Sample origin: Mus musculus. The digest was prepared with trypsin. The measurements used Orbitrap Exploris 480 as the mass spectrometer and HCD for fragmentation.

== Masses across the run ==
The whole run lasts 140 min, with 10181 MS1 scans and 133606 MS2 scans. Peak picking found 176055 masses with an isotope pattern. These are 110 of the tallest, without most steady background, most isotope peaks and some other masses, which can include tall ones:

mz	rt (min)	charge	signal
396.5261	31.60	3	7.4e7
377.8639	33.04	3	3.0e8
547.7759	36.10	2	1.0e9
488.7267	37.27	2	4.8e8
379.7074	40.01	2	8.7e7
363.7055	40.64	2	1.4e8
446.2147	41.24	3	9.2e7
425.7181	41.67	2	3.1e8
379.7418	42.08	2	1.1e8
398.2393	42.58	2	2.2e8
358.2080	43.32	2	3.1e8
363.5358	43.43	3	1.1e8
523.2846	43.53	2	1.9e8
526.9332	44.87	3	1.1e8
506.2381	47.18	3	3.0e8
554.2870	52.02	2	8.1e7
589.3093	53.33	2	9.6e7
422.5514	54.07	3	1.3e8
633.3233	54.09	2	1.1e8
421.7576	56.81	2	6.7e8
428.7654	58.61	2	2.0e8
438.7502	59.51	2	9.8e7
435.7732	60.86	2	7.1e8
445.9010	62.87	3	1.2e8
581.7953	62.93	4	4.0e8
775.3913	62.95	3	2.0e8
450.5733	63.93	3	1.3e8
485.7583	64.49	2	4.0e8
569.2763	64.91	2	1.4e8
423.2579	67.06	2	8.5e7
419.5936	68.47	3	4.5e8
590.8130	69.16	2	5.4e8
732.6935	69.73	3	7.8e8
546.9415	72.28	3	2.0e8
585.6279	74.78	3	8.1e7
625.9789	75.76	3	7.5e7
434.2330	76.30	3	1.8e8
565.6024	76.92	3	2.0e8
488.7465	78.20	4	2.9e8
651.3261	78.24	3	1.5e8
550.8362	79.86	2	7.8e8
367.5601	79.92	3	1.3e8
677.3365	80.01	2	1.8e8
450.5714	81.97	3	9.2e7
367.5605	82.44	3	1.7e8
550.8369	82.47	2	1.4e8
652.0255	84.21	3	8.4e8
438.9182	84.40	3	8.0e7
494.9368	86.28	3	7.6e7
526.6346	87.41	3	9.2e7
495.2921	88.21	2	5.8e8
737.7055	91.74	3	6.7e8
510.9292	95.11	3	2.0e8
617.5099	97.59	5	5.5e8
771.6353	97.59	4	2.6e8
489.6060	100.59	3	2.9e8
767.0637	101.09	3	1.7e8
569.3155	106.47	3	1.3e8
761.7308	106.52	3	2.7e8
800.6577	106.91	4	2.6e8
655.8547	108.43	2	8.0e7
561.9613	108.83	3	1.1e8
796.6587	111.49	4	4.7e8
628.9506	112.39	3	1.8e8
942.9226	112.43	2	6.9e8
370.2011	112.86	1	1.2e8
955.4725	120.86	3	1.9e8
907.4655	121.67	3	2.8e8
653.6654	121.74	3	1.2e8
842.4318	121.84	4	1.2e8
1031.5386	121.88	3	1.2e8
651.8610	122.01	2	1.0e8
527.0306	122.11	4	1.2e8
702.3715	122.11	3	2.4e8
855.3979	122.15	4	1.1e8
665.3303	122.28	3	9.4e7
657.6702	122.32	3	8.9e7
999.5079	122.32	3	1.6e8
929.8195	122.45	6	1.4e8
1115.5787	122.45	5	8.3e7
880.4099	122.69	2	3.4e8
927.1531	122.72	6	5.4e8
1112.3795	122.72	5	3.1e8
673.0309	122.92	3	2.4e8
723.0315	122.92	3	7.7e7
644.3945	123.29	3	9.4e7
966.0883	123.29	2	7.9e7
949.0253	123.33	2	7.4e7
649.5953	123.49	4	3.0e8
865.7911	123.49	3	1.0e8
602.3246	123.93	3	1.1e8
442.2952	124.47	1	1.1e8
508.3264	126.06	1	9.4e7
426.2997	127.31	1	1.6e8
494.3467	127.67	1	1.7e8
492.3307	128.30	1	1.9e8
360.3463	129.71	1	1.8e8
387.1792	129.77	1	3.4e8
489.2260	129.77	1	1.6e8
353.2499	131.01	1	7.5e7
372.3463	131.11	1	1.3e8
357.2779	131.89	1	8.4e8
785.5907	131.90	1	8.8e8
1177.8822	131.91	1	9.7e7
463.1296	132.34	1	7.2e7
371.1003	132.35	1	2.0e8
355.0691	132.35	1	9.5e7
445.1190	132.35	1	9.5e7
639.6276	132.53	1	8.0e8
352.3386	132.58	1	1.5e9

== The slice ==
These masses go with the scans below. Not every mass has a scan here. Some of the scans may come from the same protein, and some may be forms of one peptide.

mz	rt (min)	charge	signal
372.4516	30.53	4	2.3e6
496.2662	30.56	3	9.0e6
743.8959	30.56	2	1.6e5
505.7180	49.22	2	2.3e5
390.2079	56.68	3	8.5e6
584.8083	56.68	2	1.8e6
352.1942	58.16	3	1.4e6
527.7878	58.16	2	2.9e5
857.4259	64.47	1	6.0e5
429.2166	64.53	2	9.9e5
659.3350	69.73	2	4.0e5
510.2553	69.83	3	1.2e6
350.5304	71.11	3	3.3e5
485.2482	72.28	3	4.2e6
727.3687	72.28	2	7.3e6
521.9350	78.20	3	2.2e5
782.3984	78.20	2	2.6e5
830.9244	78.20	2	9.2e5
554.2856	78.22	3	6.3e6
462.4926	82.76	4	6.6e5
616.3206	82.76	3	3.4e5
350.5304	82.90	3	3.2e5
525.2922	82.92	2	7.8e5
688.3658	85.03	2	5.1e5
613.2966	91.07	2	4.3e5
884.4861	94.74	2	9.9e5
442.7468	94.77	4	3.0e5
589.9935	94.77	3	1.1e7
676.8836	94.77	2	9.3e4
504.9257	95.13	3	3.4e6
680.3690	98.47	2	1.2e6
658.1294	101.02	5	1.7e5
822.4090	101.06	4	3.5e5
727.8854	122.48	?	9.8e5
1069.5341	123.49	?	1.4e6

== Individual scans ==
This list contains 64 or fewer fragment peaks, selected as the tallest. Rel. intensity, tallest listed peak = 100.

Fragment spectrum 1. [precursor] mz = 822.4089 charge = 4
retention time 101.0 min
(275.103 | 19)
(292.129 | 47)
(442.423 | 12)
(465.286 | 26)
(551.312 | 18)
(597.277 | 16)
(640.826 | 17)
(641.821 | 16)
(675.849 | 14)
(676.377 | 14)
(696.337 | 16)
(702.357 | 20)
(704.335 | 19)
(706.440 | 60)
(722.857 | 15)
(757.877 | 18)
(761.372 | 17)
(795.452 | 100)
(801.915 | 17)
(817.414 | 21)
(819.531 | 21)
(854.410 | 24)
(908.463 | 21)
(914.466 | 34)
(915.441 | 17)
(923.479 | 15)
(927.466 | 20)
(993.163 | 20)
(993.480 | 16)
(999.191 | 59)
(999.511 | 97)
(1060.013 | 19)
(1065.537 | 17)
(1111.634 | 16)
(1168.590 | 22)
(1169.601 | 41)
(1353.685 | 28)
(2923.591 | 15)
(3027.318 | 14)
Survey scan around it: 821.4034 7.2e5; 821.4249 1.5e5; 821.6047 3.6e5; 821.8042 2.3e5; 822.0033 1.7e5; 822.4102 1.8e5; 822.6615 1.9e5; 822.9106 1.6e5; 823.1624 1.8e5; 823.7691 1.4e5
Matches:
1. YQPEGGRDAISIFHYAKGQPYIDEVGTFK [0.60]
Protein: Myelin protein P0 (Mpz, A0A5F8MPM4), if the peptide is right
Annotation: {"275.103": "b2-NH3", "292.129": "b2", "551.312": "y5", "908.463": "y8", "1060.013": "b19++", "1168.590": "y10", "1353.685": "y12"}

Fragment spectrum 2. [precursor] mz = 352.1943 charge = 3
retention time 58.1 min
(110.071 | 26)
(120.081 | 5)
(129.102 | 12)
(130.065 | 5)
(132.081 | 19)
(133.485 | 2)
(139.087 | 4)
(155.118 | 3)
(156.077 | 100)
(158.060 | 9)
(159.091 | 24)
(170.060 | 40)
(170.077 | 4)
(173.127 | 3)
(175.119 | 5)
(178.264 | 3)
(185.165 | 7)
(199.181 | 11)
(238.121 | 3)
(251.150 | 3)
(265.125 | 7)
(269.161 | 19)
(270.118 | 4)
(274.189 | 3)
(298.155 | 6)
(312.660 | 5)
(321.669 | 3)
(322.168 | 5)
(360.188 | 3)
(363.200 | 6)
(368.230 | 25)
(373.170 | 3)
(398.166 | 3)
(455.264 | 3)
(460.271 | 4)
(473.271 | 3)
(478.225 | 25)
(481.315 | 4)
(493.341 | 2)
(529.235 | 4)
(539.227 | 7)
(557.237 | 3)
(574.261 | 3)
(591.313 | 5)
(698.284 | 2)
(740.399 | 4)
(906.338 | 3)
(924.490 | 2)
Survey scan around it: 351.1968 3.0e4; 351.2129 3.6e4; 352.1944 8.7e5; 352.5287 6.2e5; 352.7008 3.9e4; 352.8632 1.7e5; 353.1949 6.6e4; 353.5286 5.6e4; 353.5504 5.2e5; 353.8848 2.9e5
Matches:
1. WKDGSIVIH [0.99]
Protein: Myelin protein P0 (Mpz, A0A5F8MPM4)
Annotation: {"110.071": "H immonium", "156.077": "y1", "159.091": "W immonium", "251.150": "y2-H2O", "269.161": "y2", "298.155": "b2-NH3", "368.230": "y3", "373.170": "int DGSI", "481.315": "y4", "557.237": "b5-NH3", "574.261": "b5", "740.399": "y7"}

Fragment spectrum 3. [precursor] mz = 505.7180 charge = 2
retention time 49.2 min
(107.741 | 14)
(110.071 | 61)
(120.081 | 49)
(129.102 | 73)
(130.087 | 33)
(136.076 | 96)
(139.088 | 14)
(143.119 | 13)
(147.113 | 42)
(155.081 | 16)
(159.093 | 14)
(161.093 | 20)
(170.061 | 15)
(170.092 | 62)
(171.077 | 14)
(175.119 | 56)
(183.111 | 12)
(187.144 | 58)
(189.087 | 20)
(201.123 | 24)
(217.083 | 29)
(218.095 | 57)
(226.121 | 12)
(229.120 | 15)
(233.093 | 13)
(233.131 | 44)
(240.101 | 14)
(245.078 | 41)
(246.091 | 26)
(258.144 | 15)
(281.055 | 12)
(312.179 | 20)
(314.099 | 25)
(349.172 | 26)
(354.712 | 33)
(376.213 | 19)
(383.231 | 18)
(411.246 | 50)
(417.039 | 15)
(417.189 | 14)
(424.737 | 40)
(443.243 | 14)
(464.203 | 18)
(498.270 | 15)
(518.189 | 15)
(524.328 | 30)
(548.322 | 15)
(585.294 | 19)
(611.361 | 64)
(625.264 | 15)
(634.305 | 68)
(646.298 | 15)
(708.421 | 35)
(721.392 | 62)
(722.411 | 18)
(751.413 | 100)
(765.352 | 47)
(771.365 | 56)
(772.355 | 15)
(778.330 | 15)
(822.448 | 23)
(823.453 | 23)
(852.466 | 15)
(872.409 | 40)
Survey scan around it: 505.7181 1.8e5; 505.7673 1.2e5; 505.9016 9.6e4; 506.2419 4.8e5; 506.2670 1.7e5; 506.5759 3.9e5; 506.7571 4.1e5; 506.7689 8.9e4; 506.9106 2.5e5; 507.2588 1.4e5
Matches:
1. NMMGLDSDK [0.99]
Protein: Myelin protein P0 (Mpz, A0A5F8MPM4)
Annotation: {"129.102": "y1-H2O", "130.087": "y1-NH3", "147.113": "y1", "218.095": "a2", "246.091": "b2", "349.172": "y3", "464.203": "y4", "634.305": "y6", "765.352": "y7"}
Probable co-eluting peptide: QEYDESGPSIVHR/3 at m/z 506.24, with y1 175.119, y2 312.179, y3 411.246, y4 524.328, y5 611.361, y6 708.421, y8 852.466

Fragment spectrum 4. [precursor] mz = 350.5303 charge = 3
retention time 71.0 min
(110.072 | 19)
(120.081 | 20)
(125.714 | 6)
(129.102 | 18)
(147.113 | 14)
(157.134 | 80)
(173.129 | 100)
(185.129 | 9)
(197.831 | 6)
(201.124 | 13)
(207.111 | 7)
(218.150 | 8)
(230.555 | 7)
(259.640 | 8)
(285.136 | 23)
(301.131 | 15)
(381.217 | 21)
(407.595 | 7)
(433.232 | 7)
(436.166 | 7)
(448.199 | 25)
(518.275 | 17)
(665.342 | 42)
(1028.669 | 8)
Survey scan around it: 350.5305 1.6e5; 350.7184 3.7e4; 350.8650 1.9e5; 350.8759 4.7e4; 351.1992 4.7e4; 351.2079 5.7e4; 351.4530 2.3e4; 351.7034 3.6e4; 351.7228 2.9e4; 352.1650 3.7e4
Matches:
1. AISIFHYAK [0.99]
Protein: Myelin protein P0 (Mpz, A0A5F8MPM4)
Annotation: {"110.072": "H immonium", "120.081": "F immonium", "129.102": "y1-H2O", "147.113": "y1", "157.134": "a2", "185.129": "b2", "201.124": "y2-NH3", "218.150": "y2", "259.640": "y4++", "285.136": "int FH", "301.131": "int HY", "381.217": "y3", "433.232": "y7++", "448.199": "int FHY", "518.275": "y4", "665.342": "y5"}

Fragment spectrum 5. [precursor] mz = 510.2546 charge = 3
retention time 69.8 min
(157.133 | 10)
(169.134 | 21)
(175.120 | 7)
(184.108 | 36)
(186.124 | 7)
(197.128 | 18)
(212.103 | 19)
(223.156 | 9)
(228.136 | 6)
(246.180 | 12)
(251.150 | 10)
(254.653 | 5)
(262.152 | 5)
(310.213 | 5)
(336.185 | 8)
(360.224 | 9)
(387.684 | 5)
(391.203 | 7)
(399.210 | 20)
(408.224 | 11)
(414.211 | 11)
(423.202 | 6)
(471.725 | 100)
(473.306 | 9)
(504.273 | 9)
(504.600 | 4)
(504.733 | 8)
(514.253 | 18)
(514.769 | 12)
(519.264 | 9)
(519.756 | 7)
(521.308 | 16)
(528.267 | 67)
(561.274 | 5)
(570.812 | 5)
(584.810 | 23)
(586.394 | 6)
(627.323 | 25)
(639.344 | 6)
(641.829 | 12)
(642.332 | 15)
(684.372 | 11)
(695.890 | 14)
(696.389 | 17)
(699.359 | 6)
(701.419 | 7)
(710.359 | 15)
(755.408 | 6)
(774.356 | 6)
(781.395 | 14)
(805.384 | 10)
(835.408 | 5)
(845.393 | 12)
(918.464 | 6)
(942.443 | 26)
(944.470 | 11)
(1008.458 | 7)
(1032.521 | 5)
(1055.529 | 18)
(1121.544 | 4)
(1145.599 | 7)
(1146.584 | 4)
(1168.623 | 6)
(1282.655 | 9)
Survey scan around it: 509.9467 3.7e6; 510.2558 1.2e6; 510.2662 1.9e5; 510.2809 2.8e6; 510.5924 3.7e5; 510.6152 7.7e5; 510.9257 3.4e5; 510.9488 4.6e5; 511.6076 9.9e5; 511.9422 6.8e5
Matches:
1. QT(-h2o)PVLYAM(ox)LDHSR [0.85]
Protein: Myelin protein P0 (Mpz, A0A5F8MPM4)
Annotation: {"175.120": "y1", "184.108": "a2", "212.103": "b2", "262.152": "y2", "310.213": "int PVL", "387.684": "y6++", "391.203": "b4-NH3", "399.210": "y3", "408.224": "b4", "423.202": "y7++", "504.733": "y8++", "521.308": "b5", "561.274": "y9++", "627.323": "y5", "684.372": "b6", "710.359": "y6-CH4SO", "755.408": "b7", "774.356": "y6", "781.395": "y7-CH4SO", "845.393": "y7", "1008.458": "y8", "1121.544": "y9"}

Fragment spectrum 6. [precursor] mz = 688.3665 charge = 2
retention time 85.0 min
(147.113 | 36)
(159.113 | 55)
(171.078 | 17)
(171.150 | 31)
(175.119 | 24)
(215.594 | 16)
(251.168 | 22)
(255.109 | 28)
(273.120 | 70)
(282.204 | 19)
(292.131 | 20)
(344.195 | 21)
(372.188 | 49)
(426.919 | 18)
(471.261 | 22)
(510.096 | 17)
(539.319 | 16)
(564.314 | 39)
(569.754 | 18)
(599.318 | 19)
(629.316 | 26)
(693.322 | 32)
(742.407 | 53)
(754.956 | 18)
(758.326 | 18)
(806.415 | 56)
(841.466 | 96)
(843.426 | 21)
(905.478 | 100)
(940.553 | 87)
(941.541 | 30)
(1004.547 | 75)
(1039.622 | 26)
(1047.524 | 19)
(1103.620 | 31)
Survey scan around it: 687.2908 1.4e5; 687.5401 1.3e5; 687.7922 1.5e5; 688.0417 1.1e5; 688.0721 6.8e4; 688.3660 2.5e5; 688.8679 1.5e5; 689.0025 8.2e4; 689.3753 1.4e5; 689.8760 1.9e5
Matches:
1. GSQVVVIEM(ox)ELR [0.99]
Protein: Myelin protein P0 (Mpz, A0A5F8MPM4)
Annotation: {"175.119": "y1", "255.109": "b3-H2O", "273.120": "b3", "344.195": "a4", "372.188": "b4", "471.261": "b5", "693.322": "y5", "742.407": "y6-CH4SO", "806.415": "y6", "905.478": "y7", "940.553": "y8-CH4SO", "1004.547": "y8", "1039.622": "y9-CH4SO", "1103.620": "y9"}

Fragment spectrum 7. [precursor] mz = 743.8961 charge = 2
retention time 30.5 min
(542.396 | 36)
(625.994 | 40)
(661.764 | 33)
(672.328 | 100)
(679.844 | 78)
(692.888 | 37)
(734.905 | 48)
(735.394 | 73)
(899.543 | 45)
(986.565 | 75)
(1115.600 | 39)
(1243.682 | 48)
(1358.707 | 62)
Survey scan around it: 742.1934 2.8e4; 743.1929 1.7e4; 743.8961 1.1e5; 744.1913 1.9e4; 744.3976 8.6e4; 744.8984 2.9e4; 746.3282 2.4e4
Matches:
1. KDEQSSELRPAVK [0.90]
Protein: Myelin protein P0 (Mpz, A0A5F8MPM4)
Annotation: {"734.905": "precursor-H2O++", "735.394": "precursor-NH3++", "899.543": "y8", "986.565": "y9", "1243.682": "y11", "1358.707": "y12"}

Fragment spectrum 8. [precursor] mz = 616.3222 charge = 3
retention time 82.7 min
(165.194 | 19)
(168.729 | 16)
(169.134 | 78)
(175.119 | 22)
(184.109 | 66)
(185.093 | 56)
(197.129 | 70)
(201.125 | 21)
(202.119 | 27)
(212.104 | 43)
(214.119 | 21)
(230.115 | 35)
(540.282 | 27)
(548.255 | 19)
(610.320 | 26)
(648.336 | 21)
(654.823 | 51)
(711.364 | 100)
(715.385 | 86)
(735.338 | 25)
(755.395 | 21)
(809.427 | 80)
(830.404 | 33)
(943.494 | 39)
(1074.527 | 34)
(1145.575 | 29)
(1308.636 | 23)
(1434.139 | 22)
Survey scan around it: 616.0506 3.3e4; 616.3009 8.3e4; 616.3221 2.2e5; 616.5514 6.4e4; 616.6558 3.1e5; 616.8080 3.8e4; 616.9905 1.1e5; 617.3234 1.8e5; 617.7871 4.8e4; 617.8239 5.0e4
Matches:
1. QTPVLYAMLDHSRSTK [0.99]
Protein: Myelin protein P0 (Mpz, A0A5F8MPM4)
Annotation: {"169.134": "int PV-CO", "197.129": "int PV", "202.119": "a2", "212.104": "b2-H2O", "230.115": "b2", "610.320": "precursor-H2O+++", "654.823": "y11++", "711.364": "y12++", "715.385": "y6", "809.427": "y14++", "830.404": "y7", "943.494": "y8", "1074.527": "y9", "1145.575": "y10", "1308.636": "y11"}

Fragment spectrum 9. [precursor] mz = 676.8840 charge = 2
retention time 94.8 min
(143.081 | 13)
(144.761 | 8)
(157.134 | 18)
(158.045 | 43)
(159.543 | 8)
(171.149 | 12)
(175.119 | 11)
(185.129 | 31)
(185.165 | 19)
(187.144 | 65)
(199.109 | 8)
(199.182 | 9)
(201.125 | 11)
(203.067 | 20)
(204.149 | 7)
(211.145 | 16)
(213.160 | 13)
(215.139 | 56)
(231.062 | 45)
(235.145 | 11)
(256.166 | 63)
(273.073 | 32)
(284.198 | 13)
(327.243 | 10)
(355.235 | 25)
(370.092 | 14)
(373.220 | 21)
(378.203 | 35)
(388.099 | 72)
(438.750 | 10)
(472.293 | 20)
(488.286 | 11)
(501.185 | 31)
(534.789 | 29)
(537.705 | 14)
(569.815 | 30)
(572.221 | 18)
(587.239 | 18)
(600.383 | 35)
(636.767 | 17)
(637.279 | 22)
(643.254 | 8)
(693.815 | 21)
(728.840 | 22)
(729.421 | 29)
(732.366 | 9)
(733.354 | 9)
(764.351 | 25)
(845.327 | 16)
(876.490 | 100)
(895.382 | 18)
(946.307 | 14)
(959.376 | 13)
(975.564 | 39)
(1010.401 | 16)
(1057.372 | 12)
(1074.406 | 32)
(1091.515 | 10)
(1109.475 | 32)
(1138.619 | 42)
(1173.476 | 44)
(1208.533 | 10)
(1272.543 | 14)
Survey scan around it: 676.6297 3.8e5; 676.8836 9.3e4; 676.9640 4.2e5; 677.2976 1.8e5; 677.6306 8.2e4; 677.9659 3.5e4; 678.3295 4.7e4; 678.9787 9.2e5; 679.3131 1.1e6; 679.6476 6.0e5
Matches:
1. TLYVFEKVPTR [0.99]
Protein: Myelin protein P0 (Mpz, A0A5F8MPM4)
Annotation: {"175.119": "y1", "187.144": "a2", "215.139": "b2", "373.220": "y3", "378.203": "b3", "438.750": "y7++", "472.293": "y4", "488.286": "y8++", "569.815": "y9++", "600.383": "y5", "729.421": "y6", "876.490": "y7", "975.564": "y8", "1138.619": "y9"}

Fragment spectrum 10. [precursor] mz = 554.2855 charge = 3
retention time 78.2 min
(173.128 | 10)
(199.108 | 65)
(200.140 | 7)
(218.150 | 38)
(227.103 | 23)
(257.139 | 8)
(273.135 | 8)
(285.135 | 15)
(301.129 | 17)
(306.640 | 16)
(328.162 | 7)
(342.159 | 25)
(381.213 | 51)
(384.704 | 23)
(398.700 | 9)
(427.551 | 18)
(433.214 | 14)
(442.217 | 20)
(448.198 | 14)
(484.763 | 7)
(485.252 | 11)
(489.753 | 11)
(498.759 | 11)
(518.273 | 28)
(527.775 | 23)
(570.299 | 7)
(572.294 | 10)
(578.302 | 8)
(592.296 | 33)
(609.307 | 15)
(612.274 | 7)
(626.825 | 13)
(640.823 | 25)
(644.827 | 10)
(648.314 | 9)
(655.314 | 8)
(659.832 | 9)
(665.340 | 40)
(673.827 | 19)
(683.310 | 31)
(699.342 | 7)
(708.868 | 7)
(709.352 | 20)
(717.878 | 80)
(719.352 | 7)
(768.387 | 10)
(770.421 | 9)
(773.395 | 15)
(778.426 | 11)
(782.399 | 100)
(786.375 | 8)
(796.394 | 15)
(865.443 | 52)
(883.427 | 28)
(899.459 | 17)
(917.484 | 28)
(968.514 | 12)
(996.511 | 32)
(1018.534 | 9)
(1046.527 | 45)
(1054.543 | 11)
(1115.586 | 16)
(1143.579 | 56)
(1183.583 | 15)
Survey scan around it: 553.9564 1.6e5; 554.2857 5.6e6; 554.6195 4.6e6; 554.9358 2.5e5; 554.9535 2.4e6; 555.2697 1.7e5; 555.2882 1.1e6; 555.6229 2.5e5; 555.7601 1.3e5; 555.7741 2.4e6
Compared with scan 4, this peptide measures about 611.27 Da heavier. Recurring here: scan 4's y2, y3, y4 and y5. Moved by the same mass: that scan's b2 to 796.394 (b8 here).
Matches:
1. PEGGRDAISIFHYAK [0.99]
Protein: Myelin protein P0 (Mpz, A0A5F8MPM4)
Annotation: {"199.108": "a2", "200.140": "y2-H2O", "218.150": "y2", "227.103": "b2", "257.139": "int FH-CO", "273.135": "int HY-CO", "285.135": "int FH", "301.129": "int HY", "306.640": "b6++", "342.159": "b7++", "381.213": "y3", "398.700": "b8++", "433.214": "b9-H2O++", "442.217": "b9++", "448.198": "int FHY", "485.252": "int SIFH", "489.753": "b10-H2O++", "498.759": "b10++", "518.273": "y4", "572.294": "b11++", "612.274": "b6", "640.823": "b12++", "648.314": "y5-NH3", "655.314": "a7", "665.340": "y5", "683.310": "b7", "708.868": "y13-H2O++", "717.878": "y13++", "773.395": "y14-H2O++", "778.426": "y6", "782.399": "y14++", "796.394": "b8", "883.427": "b9", "968.514": "a10", "996.511": "b10", "1115.586": "a11", "1143.579": "b11"}

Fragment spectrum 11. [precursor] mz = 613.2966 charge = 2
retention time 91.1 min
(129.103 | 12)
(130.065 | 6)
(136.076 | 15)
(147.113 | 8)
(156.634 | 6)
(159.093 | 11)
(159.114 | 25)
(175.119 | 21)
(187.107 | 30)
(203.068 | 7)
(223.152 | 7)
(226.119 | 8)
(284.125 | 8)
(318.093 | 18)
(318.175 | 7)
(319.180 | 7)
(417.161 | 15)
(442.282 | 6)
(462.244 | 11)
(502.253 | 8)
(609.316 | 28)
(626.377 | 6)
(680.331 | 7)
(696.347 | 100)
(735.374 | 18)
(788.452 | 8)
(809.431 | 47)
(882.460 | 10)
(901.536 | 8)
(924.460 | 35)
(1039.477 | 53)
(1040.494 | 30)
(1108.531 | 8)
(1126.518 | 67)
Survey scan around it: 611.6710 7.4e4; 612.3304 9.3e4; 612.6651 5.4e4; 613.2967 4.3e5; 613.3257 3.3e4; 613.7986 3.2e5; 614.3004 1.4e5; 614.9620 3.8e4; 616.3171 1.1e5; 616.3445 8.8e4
Matches:
1. VSDDISFTWR [0.99]
Protein: Myelin protein P0 (Mpz, A0A5F8MPM4)
Annotation: {"159.093": "W immonium", "159.114": "a2", "175.119": "y1", "187.107": "b2", "203.068": "int SD", "284.125": "b3-H2O", "318.093": "int SDD", "417.161": "b4", "462.244": "y3", "609.316": "y4", "696.347": "y5", "809.431": "y6", "924.460": "y7", "1039.477": "y8", "1126.518": "y9"}

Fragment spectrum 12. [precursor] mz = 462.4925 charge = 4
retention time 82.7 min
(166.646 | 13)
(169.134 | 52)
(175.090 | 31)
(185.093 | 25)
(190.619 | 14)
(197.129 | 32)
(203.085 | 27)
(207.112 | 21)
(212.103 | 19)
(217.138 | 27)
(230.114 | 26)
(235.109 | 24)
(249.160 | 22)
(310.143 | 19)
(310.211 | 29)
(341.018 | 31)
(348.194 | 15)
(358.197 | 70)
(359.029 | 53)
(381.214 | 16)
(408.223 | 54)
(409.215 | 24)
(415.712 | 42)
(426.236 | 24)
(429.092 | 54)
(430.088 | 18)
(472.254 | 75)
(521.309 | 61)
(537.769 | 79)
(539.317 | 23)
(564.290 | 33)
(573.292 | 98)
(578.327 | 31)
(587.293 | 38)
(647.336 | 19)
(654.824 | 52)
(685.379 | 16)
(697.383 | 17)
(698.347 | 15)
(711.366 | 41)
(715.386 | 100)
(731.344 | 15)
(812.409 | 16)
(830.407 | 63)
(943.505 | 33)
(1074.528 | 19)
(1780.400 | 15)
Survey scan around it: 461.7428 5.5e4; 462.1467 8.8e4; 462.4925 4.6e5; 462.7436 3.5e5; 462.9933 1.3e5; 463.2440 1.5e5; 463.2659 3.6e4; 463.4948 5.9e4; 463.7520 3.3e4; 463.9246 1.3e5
Same neutral mass as scan 8, in a different charge state and at about the same time. Recurring here: scan 8's b2, y6, y7, y8, y11++ and y12++.
Matches:
1. QTPVLYAMLDHSRSTK [0.99]
Protein: Myelin protein P0 (Mpz, A0A5F8MPM4)
Annotation: {"169.134": "int PV-CO", "175.090": "int AM-CO", "197.129": "int PV", "203.085": "int AM", "207.112": "int YA-CO", "212.103": "b2-H2O", "230.114": "b2", "235.109": "int YA", "310.143": "b3-NH3", "310.211": "int PVL", "348.194": "int LYA", "358.197": "y6++", "408.223": "b4-H2O", "415.712": "y7++", "426.236": "b4", "472.254": "y8++", "521.309": "b5-H2O", "537.769": "y9++", "539.317": "b5", "564.290": "y10-H2O++", "573.292": "y10++", "578.327": "y5", "654.824": "y11++", "711.366": "y12++", "715.386": "y6", "812.409": "y7-H2O", "830.407": "y7", "943.505": "y8"}

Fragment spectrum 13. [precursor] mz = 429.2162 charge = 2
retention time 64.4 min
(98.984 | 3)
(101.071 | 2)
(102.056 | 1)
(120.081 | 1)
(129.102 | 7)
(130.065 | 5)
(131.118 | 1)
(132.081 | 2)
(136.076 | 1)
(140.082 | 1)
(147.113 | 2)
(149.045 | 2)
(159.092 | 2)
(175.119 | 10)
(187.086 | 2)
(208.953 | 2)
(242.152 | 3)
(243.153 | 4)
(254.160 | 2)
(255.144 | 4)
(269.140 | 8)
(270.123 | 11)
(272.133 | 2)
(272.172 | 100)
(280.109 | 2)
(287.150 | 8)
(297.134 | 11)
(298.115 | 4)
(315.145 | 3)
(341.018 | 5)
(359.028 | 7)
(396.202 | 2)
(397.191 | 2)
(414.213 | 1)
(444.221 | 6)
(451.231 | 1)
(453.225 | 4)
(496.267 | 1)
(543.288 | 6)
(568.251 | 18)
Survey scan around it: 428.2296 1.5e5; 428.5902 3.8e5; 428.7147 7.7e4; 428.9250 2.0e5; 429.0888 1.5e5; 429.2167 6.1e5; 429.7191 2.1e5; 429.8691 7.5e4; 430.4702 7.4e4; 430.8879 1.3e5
Matches:
1. QWVGDPR [0.90]
Protein: Myelin protein P0 (Mpz, A0A5F8MPM4)
Annotation: {"101.071": "a1", "159.092": "W immonium", "175.119": "y1", "254.160": "y2-H2O", "255.144": "y2-NH3", "272.172": "y2", "287.150": "a2", "297.134": "b2-H2O", "298.115": "b2-NH3", "315.145": "b2", "396.202": "b3-H2O", "397.191": "b3-NH3", "414.213": "b3", "444.221": "y4", "453.225": "b4-H2O", "543.288": "y5", "568.251": "b5-H2O"}

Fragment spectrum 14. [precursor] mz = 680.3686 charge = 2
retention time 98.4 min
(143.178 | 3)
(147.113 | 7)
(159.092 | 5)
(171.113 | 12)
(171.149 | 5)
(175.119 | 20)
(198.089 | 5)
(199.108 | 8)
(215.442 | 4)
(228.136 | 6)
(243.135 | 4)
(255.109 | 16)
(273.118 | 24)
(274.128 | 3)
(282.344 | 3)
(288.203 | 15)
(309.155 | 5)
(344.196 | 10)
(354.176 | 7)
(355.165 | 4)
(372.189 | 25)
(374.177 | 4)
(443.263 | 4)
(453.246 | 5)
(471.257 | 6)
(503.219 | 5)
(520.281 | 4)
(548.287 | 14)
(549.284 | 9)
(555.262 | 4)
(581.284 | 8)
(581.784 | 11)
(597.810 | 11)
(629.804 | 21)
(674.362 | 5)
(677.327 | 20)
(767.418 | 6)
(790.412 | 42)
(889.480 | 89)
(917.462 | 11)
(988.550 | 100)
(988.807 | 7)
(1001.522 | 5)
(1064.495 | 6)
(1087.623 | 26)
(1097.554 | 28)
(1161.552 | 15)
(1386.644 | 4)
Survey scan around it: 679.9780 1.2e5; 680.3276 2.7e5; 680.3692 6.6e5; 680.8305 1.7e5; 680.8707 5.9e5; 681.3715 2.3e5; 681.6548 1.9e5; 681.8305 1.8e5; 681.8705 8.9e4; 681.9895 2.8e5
Against scan 6, this peptide measures about 16.00 Da lighter. Recurring here: scan 6's b3, b4, b5 and y1. Shifted by that mass: scan 6's y5 to 677.327, y6 to 790.412, y7 to 889.480, y8 to 988.550, y9 to 1087.623.
Matches:
1. GSQVVVIEMELR [0.99]
Protein: Myelin protein P0 (Mpz, A0A5F8MPM4)
Annotation: {"175.119": "y1", "228.136": "int QV", "243.135": "int IE", "255.109": "b3-H2O", "273.118": "b3", "288.203": "y2", "344.196": "a4", "354.176": "b4-H2O", "355.165": "b4-NH3", "372.189": "b4", "374.177": "int IEM", "443.263": "a5", "453.246": "b5-H2O", "471.257": "b5", "503.219": "int IEME", "548.287": "y4", "677.327": "y5", "790.412": "y6", "889.480": "y7", "988.550": "y8", "1087.623": "y9"}

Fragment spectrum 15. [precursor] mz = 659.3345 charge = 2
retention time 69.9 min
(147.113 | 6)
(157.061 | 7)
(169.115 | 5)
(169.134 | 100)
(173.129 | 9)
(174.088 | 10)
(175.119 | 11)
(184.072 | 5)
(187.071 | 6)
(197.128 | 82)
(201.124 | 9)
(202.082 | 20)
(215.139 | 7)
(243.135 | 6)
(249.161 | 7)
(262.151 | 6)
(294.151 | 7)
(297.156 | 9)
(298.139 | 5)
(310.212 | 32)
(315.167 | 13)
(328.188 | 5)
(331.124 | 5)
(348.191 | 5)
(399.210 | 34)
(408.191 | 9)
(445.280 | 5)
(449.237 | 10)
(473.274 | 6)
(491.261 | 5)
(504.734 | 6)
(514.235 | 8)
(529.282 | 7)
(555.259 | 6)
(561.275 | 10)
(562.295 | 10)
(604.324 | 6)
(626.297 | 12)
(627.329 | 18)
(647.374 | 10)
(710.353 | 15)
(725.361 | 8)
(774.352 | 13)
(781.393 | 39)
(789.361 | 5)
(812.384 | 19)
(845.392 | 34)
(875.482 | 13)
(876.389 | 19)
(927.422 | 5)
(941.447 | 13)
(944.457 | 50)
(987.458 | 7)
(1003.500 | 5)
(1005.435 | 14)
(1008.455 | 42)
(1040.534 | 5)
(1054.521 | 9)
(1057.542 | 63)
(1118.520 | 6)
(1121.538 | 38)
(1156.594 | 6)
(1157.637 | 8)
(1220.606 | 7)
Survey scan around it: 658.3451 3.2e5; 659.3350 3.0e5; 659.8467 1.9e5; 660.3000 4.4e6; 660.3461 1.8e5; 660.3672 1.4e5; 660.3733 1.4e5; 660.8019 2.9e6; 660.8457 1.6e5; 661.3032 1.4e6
Relative to scan 5, the neutral mass is about 211.09 Da lighter. Recurring here: scan 5's y3, y5, y6, y7, y8, y8++, y9 and y9++. Shifted by that mass: scan 5's b5 to 310.212 (b3 here), b6 to 473.274 (b4 here).
Matches:
1. PVLYAM(ox)LDHSR [0.99]
Protein: Myelin protein P0 (Mpz, A0A5F8MPM4)
Annotation: {"169.134": "a2", "175.119": "y1", "197.128": "b2", "262.151": "y2", "310.212": "b3", "348.191": "int LYA", "399.210": "y3", "445.280": "a4", "473.274": "b4", "504.734": "y8++", "514.235": "y4", "561.275": "y9++", "627.329": "y5", "710.353": "y6-CH4SO", "774.352": "y6", "781.393": "y7-CH4SO", "845.392": "y7", "944.457": "y8-CH4SO", "1008.455": "y8", "1057.542": "y9-CH4SO", "1121.538": "y9", "1220.606": "y10"}

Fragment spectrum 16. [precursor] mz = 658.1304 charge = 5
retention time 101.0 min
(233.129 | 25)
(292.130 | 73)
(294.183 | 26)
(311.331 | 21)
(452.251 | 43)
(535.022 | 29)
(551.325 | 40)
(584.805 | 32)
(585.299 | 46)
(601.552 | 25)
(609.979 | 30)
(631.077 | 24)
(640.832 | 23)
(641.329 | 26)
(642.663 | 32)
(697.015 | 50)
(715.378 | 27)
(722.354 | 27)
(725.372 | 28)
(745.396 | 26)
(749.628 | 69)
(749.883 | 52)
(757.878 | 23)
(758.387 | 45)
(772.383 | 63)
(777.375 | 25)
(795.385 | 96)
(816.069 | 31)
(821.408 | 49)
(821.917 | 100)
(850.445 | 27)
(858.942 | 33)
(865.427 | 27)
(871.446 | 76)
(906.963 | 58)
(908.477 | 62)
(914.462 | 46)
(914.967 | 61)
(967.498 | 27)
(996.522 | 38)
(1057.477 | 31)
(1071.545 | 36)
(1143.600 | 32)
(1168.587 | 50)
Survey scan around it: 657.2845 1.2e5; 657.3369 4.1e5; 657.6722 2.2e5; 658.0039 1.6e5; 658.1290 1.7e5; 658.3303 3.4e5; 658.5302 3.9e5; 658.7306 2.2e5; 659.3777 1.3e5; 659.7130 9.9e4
Matches:
1. YQPEGGRDAISIFHYAKGQPYIDEVGTFK [0.90]
Protein: Myelin protein P0 (Mpz, A0A5F8MPM4)
Annotation: {"292.130": "b2", "294.183": "y2", "452.251": "y4", "551.325": "y5", "584.805": "y10++", "777.375": "y7-H2O", "795.385": "y7", "908.477": "y8", "967.498": "b17++", "1071.545": "y9", "1168.587": "y10"}

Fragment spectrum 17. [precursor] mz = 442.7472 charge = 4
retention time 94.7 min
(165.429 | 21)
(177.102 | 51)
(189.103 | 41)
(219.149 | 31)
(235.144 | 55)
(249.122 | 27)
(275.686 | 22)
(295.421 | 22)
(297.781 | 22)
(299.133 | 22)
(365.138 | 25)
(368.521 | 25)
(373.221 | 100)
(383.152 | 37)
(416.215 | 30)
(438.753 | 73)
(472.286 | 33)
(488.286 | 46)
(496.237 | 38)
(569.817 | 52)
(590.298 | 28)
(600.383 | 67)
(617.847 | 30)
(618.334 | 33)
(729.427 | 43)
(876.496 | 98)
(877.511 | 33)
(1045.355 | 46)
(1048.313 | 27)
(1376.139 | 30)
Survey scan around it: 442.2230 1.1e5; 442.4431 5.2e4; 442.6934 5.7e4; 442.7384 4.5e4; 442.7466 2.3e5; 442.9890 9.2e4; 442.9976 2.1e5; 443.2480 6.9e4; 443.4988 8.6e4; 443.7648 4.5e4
Relative to scan 9, the neutral mass is about 415.21 Da heavier. The two peak together, so the shorter may have broken off the longer in the ion source. The peaks in common include that scan's y3, y4, y5, y6, y7, y7++, y8++ and y9++.
Matches:
1. TSQVTLYVFEKVPTR [0.99]
Protein: Myelin protein P0 (Mpz, A0A5F8MPM4)
Annotation: {"299.133": "b3-H2O", "373.221": "y3", "416.215": "b4", "438.753": "y7++", "472.286": "y4", "488.286": "y8++", "569.817": "y9++", "600.383": "y5", "617.847": "y10-NH3++", "729.427": "y6", "876.496": "y7"}

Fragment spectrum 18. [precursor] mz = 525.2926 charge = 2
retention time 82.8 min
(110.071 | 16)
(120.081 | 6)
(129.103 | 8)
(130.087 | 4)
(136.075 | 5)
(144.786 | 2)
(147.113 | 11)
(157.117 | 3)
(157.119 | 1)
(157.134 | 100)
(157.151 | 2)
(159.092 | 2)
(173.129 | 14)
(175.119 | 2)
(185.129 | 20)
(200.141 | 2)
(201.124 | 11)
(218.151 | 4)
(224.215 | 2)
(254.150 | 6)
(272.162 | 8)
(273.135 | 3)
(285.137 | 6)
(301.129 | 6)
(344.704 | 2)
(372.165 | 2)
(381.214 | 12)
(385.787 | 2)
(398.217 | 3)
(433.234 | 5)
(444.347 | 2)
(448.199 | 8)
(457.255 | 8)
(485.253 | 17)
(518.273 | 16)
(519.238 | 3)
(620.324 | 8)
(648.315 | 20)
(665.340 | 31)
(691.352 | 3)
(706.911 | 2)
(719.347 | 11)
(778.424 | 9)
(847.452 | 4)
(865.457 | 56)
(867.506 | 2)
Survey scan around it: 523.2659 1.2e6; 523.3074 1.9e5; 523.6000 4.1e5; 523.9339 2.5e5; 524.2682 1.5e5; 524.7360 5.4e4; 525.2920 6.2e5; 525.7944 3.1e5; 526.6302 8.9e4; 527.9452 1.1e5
Same neutral mass as scan 4, in a different charge state, but 12 min later. The peaks in common include scan 4's b2, y1, y2, y3, y4, y5 and y7++.
Matches:
1. AISIFHYAK [0.99]
Protein: Myelin protein P0 (Mpz, A0A5F8MPM4)
Annotation: {"110.071": "H immonium", "120.081": "F immonium", "129.103": "y1-H2O", "130.087": "y1-NH3", "136.075": "Y immonium", "147.113": "y1", "157.134": "a2", "185.129": "b2", "200.141": "y2-H2O", "201.124": "y2-NH3", "218.151": "y2", "254.150": "b3-H2O", "272.162": "b3", "273.135": "int HY-CO", "285.137": "int FH", "301.129": "int HY", "372.165": "int HYA", "381.214": "y3", "398.217": "int IFH", "433.234": "y7++", "448.199": "int FHY", "485.253": "int SIFH", "518.273": "y4", "519.238": "int FHYA", "648.315": "y5-NH3", "665.340": "y5", "778.424": "y6", "847.452": "y7-H2O", "865.457": "y7"}

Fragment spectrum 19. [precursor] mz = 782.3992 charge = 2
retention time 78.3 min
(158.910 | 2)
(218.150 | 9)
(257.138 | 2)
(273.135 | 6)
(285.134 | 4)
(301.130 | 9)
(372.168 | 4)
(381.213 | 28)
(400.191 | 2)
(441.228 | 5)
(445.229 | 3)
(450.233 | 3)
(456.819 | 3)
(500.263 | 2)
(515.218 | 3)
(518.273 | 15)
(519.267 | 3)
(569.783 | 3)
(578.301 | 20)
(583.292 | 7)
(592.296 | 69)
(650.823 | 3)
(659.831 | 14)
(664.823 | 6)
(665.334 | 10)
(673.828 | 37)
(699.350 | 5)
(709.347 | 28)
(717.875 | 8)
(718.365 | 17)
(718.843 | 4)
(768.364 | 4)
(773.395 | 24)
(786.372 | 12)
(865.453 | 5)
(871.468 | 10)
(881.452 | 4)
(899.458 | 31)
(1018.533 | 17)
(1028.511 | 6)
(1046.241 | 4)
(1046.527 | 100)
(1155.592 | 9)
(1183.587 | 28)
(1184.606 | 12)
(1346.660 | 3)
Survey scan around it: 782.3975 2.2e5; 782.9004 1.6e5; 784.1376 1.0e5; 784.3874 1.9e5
Compared with scan 10, the neutral mass is about 97.05 Da lighter. The two peak together, so the shorter may have broken off the longer in the ion source. The peaks in common include that scan's y2, y3, y4, y5 and y13++. Shifted by that mass, divided by the ion's charge: that scan's b6 to 515.218 (b5 here), b8 to 699.350 (b7 here), b9 to 786.372 (b8 here), b10 to 899.458 (b9 here), b10++ to 450.233 (b9++ here).
Matches:
1. EGGRDAISIFHYAK [0.99]
Protein: Myelin protein P0 (Mpz, A0A5F8MPM4)
Annotation: {"218.150": "y2", "257.138": "int FH-CO", "273.135": "int HY-CO", "285.134": "int FH", "301.130": "int HY", "372.168": "int HYA", "381.213": "y3", "400.191": "b4", "441.228": "b9-H2O++", "450.233": "b9++", "500.263": "y4-H2O", "515.218": "b5", "518.273": "y4", "583.292": "b11-H2O++", "592.296": "b11++", "664.823": "b12-H2O++", "665.334": "y5", "673.828": "b12++", "699.350": "b7", "709.347": "b13++", "717.875": "y13++", "768.364": "b8-H2O", "773.395": "precursor-H2O++", "786.372": "b8", "865.453": "y7", "871.468": "a9", "881.452": "b9-H2O", "899.458": "b9", "1018.533": "a10", "1028.511": "b10-H2O", "1046.527": "b10", "1155.592": "a11", "1183.587": "b11", "1346.660": "b12"}

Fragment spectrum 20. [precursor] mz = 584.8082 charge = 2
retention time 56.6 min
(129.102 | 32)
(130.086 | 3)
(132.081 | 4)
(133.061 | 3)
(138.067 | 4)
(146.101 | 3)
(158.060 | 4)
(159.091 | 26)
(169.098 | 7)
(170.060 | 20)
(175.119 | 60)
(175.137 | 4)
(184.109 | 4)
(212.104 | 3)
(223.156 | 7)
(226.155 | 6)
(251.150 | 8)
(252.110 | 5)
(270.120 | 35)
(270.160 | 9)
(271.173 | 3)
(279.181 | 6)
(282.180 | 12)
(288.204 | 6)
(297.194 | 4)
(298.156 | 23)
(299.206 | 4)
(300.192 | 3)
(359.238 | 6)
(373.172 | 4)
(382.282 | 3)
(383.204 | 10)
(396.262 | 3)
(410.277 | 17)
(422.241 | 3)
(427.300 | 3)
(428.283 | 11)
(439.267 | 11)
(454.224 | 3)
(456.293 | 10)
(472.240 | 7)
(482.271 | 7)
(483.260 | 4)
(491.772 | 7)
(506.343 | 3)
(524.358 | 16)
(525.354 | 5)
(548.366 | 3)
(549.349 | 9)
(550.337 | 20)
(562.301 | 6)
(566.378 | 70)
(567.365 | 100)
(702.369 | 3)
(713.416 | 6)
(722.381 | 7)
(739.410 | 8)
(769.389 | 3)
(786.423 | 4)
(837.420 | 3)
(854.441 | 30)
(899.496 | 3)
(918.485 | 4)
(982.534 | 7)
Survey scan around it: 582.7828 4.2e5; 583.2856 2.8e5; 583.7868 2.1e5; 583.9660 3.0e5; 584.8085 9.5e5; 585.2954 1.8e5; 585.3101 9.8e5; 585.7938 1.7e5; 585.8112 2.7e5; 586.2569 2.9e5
Against scan 2, this peptide measures about 114.04 Da heavier. Shifted by that mass: scan 2's y1 to 270.120 (y2 here), y2 to 383.204 (y3 here), y3 to 482.271 (y4 here), y7 to 854.441 (y8 here).
Matches:
1. WKDGSIVIHN [0.99]
Protein: Myelin protein P0 (Mpz, A0A5F8MPM4)
Annotation: {"133.061": "y1", "159.091": "W immonium", "252.110": "y2-H2O", "270.120": "y2", "282.180": "int SIV-H2O", "298.156": "b2-NH3", "300.192": "int SIV", "373.172": "int DGSI", "383.204": "y3", "482.271": "y4", "483.260": "y9-NH3++", "491.772": "y9++", "722.381": "y7-NH3", "739.410": "y7", "769.389": "b7-NH3", "786.423": "b7", "837.420": "y8-NH3", "854.441": "y8", "899.496": "b8", "982.534": "y9"}

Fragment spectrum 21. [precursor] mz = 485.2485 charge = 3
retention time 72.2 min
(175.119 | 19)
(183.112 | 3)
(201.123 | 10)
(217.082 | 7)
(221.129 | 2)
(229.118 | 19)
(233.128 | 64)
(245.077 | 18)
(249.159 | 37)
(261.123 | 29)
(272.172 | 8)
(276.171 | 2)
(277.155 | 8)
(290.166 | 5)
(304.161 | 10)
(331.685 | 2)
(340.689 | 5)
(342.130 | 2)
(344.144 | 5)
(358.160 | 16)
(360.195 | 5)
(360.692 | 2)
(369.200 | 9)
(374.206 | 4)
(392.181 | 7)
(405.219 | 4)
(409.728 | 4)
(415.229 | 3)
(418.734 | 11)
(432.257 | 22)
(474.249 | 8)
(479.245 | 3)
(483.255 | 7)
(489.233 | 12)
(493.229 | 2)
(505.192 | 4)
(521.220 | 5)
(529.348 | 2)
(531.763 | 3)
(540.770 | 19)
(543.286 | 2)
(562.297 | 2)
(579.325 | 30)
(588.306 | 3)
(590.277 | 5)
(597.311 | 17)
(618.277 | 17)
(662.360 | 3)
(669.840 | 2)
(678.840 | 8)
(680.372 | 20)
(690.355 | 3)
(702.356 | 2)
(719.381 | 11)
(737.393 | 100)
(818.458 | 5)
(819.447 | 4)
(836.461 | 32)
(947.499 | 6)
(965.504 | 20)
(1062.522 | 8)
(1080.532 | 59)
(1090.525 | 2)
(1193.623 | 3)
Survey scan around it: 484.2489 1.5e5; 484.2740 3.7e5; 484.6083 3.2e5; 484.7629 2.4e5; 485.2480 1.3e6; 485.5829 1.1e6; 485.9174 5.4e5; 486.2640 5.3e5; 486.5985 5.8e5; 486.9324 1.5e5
Matches:
1. PYIDEVGTFKER [0.99]
Protein: Myelin protein P0 (Mpz, A0A5F8MPM4)
Annotation: {"175.119": "y1", "201.123": "int ID-CO", "217.082": "int DE-CO", "229.118": "int ID", "233.128": "a2", "245.077": "int DE", "249.159": "int YI-CO", "261.123": "b2", "276.171": "int FK", "277.155": "int YI", "290.166": "y4++", "304.161": "y2", "331.685": "y5-H2O++", "340.689": "y5++", "344.144": "int DEV", "358.160": "int IDE", "360.195": "y6-H2O++", "369.200": "y6++", "374.206": "b3", "392.181": "int YID", "409.728": "y7-H2O++", "415.229": "y3-NH3", "418.734": "y7++", "432.257": "y3", "474.249": "y8-H2O++", "479.245": "precursor-H2O+++", "483.255": "y8++", "489.233": "b4", "521.220": "int YIDE", "531.763": "y9-H2O++", "540.770": "y9++", "562.297": "y4-NH3", "579.325": "y4", "588.306": "y10-H2O++", "590.277": "a5", "597.311": "y10++", "618.277": "b5", "662.360": "y5-H2O", "669.840": "y11-H2O++", "678.840": "y11++", "680.372": "y5", "719.381": "y6-H2O", "737.393": "y6", "818.458": "y7-H2O", "836.461": "y7", "947.499": "y8-H2O", "965.504": "y8", "1062.522": "y9-H2O", "1080.532": "y9", "1193.623": "y10"}

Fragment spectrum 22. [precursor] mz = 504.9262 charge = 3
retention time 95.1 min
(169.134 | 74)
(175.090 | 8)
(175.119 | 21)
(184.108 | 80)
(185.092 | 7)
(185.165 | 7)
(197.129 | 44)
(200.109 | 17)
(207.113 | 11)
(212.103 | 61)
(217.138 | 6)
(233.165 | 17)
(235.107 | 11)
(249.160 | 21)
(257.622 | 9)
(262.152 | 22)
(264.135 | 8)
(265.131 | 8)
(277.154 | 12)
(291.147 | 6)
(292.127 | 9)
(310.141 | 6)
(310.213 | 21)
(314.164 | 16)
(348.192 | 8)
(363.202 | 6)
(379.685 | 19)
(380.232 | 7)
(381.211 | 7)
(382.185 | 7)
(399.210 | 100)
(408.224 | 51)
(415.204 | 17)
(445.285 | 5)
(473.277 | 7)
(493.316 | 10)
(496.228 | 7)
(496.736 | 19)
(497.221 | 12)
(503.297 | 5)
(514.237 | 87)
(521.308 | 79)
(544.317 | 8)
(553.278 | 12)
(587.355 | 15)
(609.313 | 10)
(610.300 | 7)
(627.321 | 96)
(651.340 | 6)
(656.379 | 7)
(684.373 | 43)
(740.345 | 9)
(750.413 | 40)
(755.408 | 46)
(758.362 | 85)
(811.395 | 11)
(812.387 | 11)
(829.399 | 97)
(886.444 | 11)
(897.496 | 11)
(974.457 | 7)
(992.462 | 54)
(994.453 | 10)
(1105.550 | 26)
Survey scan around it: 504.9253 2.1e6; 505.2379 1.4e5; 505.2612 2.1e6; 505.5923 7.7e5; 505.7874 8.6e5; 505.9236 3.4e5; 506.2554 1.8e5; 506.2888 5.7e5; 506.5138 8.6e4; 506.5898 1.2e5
Against scan 5, the neutral mass is about 15.99 Da lighter. Shared peaks include scan 5's b4, b5, b6, b7, y1, y2, y3 and y5. Moved by the same mass, divided by the ion's charge: scan 5's y6 to 758.362, y6++ to 379.685, y7 to 829.399, y7++ to 415.204, y8 to 992.462.
Matches:
1. QT(-h2o)PVLYAMLDHSR [0.85]
Protein: Myelin protein P0 (Mpz, A0A5F8MPM4)
Annotation: {"169.134": "int PV-CO", "175.119": "y1", "184.108": "a2", "197.129": "int PV", "200.109": "y3++", "207.113": "int YA-CO", "212.103": "b2", "235.107": "int YA", "249.160": "int LY-CO", "257.622": "y4++", "262.152": "y2", "277.154": "int LY", "291.147": "b3-H2O", "292.127": "b3-NH3", "310.213": "int PVL", "314.164": "y5++", "348.192": "int LYA", "379.685": "y6++", "380.232": "a4", "382.185": "y3-NH3", "399.210": "y3", "408.224": "b4", "415.204": "y7++", "473.277": "int PVLY", "493.316": "a5", "496.228": "y4-H2O", "496.736": "y8++", "497.221": "int MLDH", "503.297": "b5-H2O", "514.237": "y4", "521.308": "b5", "544.317": "int PVLYA", "553.278": "y9++", "609.313": "y5-H2O", "610.300": "y5-NH3", "627.321": "y5", "651.340": "y11++", "656.379": "a6", "684.373": "b6", "740.345": "y6-H2O", "755.408": "b7", "758.362": "y6", "811.395": "y7-H2O", "829.399": "y7", "886.444": "b8", "974.457": "y8-H2O", "992.462": "y8", "1105.550": "y9"}

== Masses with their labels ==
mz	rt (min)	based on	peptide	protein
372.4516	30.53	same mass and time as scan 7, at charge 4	KDEQSSELRPAVK	Mpz
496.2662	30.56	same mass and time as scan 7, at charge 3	KDEQSSELRPAVK	Mpz
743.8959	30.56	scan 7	KDEQSSELRPAVK	Mpz
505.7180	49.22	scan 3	NMMGLDSDK	Mpz
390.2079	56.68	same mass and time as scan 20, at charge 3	WKDGSIVIHN	Mpz
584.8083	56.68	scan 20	WKDGSIVIHN	Mpz
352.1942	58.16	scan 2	WKDGSIVIH	Mpz
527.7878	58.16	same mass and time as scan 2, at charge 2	WKDGSIVIH	Mpz
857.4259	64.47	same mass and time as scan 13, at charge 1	QWVGDPR	Mpz
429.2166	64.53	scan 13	QWVGDPR	Mpz
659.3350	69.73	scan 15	PVLYAM(ox)LDHSR	Mpz
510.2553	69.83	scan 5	QT(-h2o)PVLYAM(ox)LDHSR	Mpz
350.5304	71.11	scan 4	AISIFHYAK	Mpz
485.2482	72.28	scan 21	PYIDEVGTFKER	Mpz
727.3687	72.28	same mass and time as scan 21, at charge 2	PYIDEVGTFKER	Mpz
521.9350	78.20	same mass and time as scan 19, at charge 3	EGGRDAISIFHYAK	Mpz
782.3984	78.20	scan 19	EGGRDAISIFHYAK	Mpz
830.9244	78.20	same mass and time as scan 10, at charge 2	PEGGRDAISIFHYAK	Mpz
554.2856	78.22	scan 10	PEGGRDAISIFHYAK	Mpz
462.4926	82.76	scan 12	QTPVLYAMLDHSRSTK	Mpz
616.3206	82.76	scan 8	QTPVLYAMLDHSRSTK	Mpz
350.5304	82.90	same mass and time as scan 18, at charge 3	AISIFHYAK	Mpz
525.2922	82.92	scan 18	AISIFHYAK	Mpz
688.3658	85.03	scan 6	GSQVVVIEM(ox)ELR	Mpz
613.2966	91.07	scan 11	VSDDISFTWR	Mpz
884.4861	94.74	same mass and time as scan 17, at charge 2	TSQVTLYVFEKVPTR	Mpz
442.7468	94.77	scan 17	TSQVTLYVFEKVPTR	Mpz
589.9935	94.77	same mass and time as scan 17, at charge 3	TSQVTLYVFEKVPTR	Mpz
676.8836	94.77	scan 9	TLYVFEKVPTR	Mpz
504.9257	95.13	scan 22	QT(-h2o)PVLYAMLDHSR	Mpz
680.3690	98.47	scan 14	GSQVVVIEMELR	Mpz
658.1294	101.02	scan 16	YQPEGGRDAISIFHYAKGQPYIDEVGTFK	Mpz
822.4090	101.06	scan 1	YQPEGGRDAISIFHYAKGQPYIDEVGTFK (uncertain)	Mpz, if the peptide is right
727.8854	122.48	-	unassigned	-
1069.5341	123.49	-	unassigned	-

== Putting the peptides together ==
- Scans 2, 3, 4, 5, 6, 7, 8, 9, 10, 11, 12, 13, 14, 15, 16, 17, 18, 19, 20, 21 and 22: 17 peptides of Myelin protein P0 (Mpz, A0A5F8MPM4). These scans cover residues 58-98, 100-116, 139-153, 215-230, 267-291 and 304-312 of its 312 residues. Scan 1 may belong here too.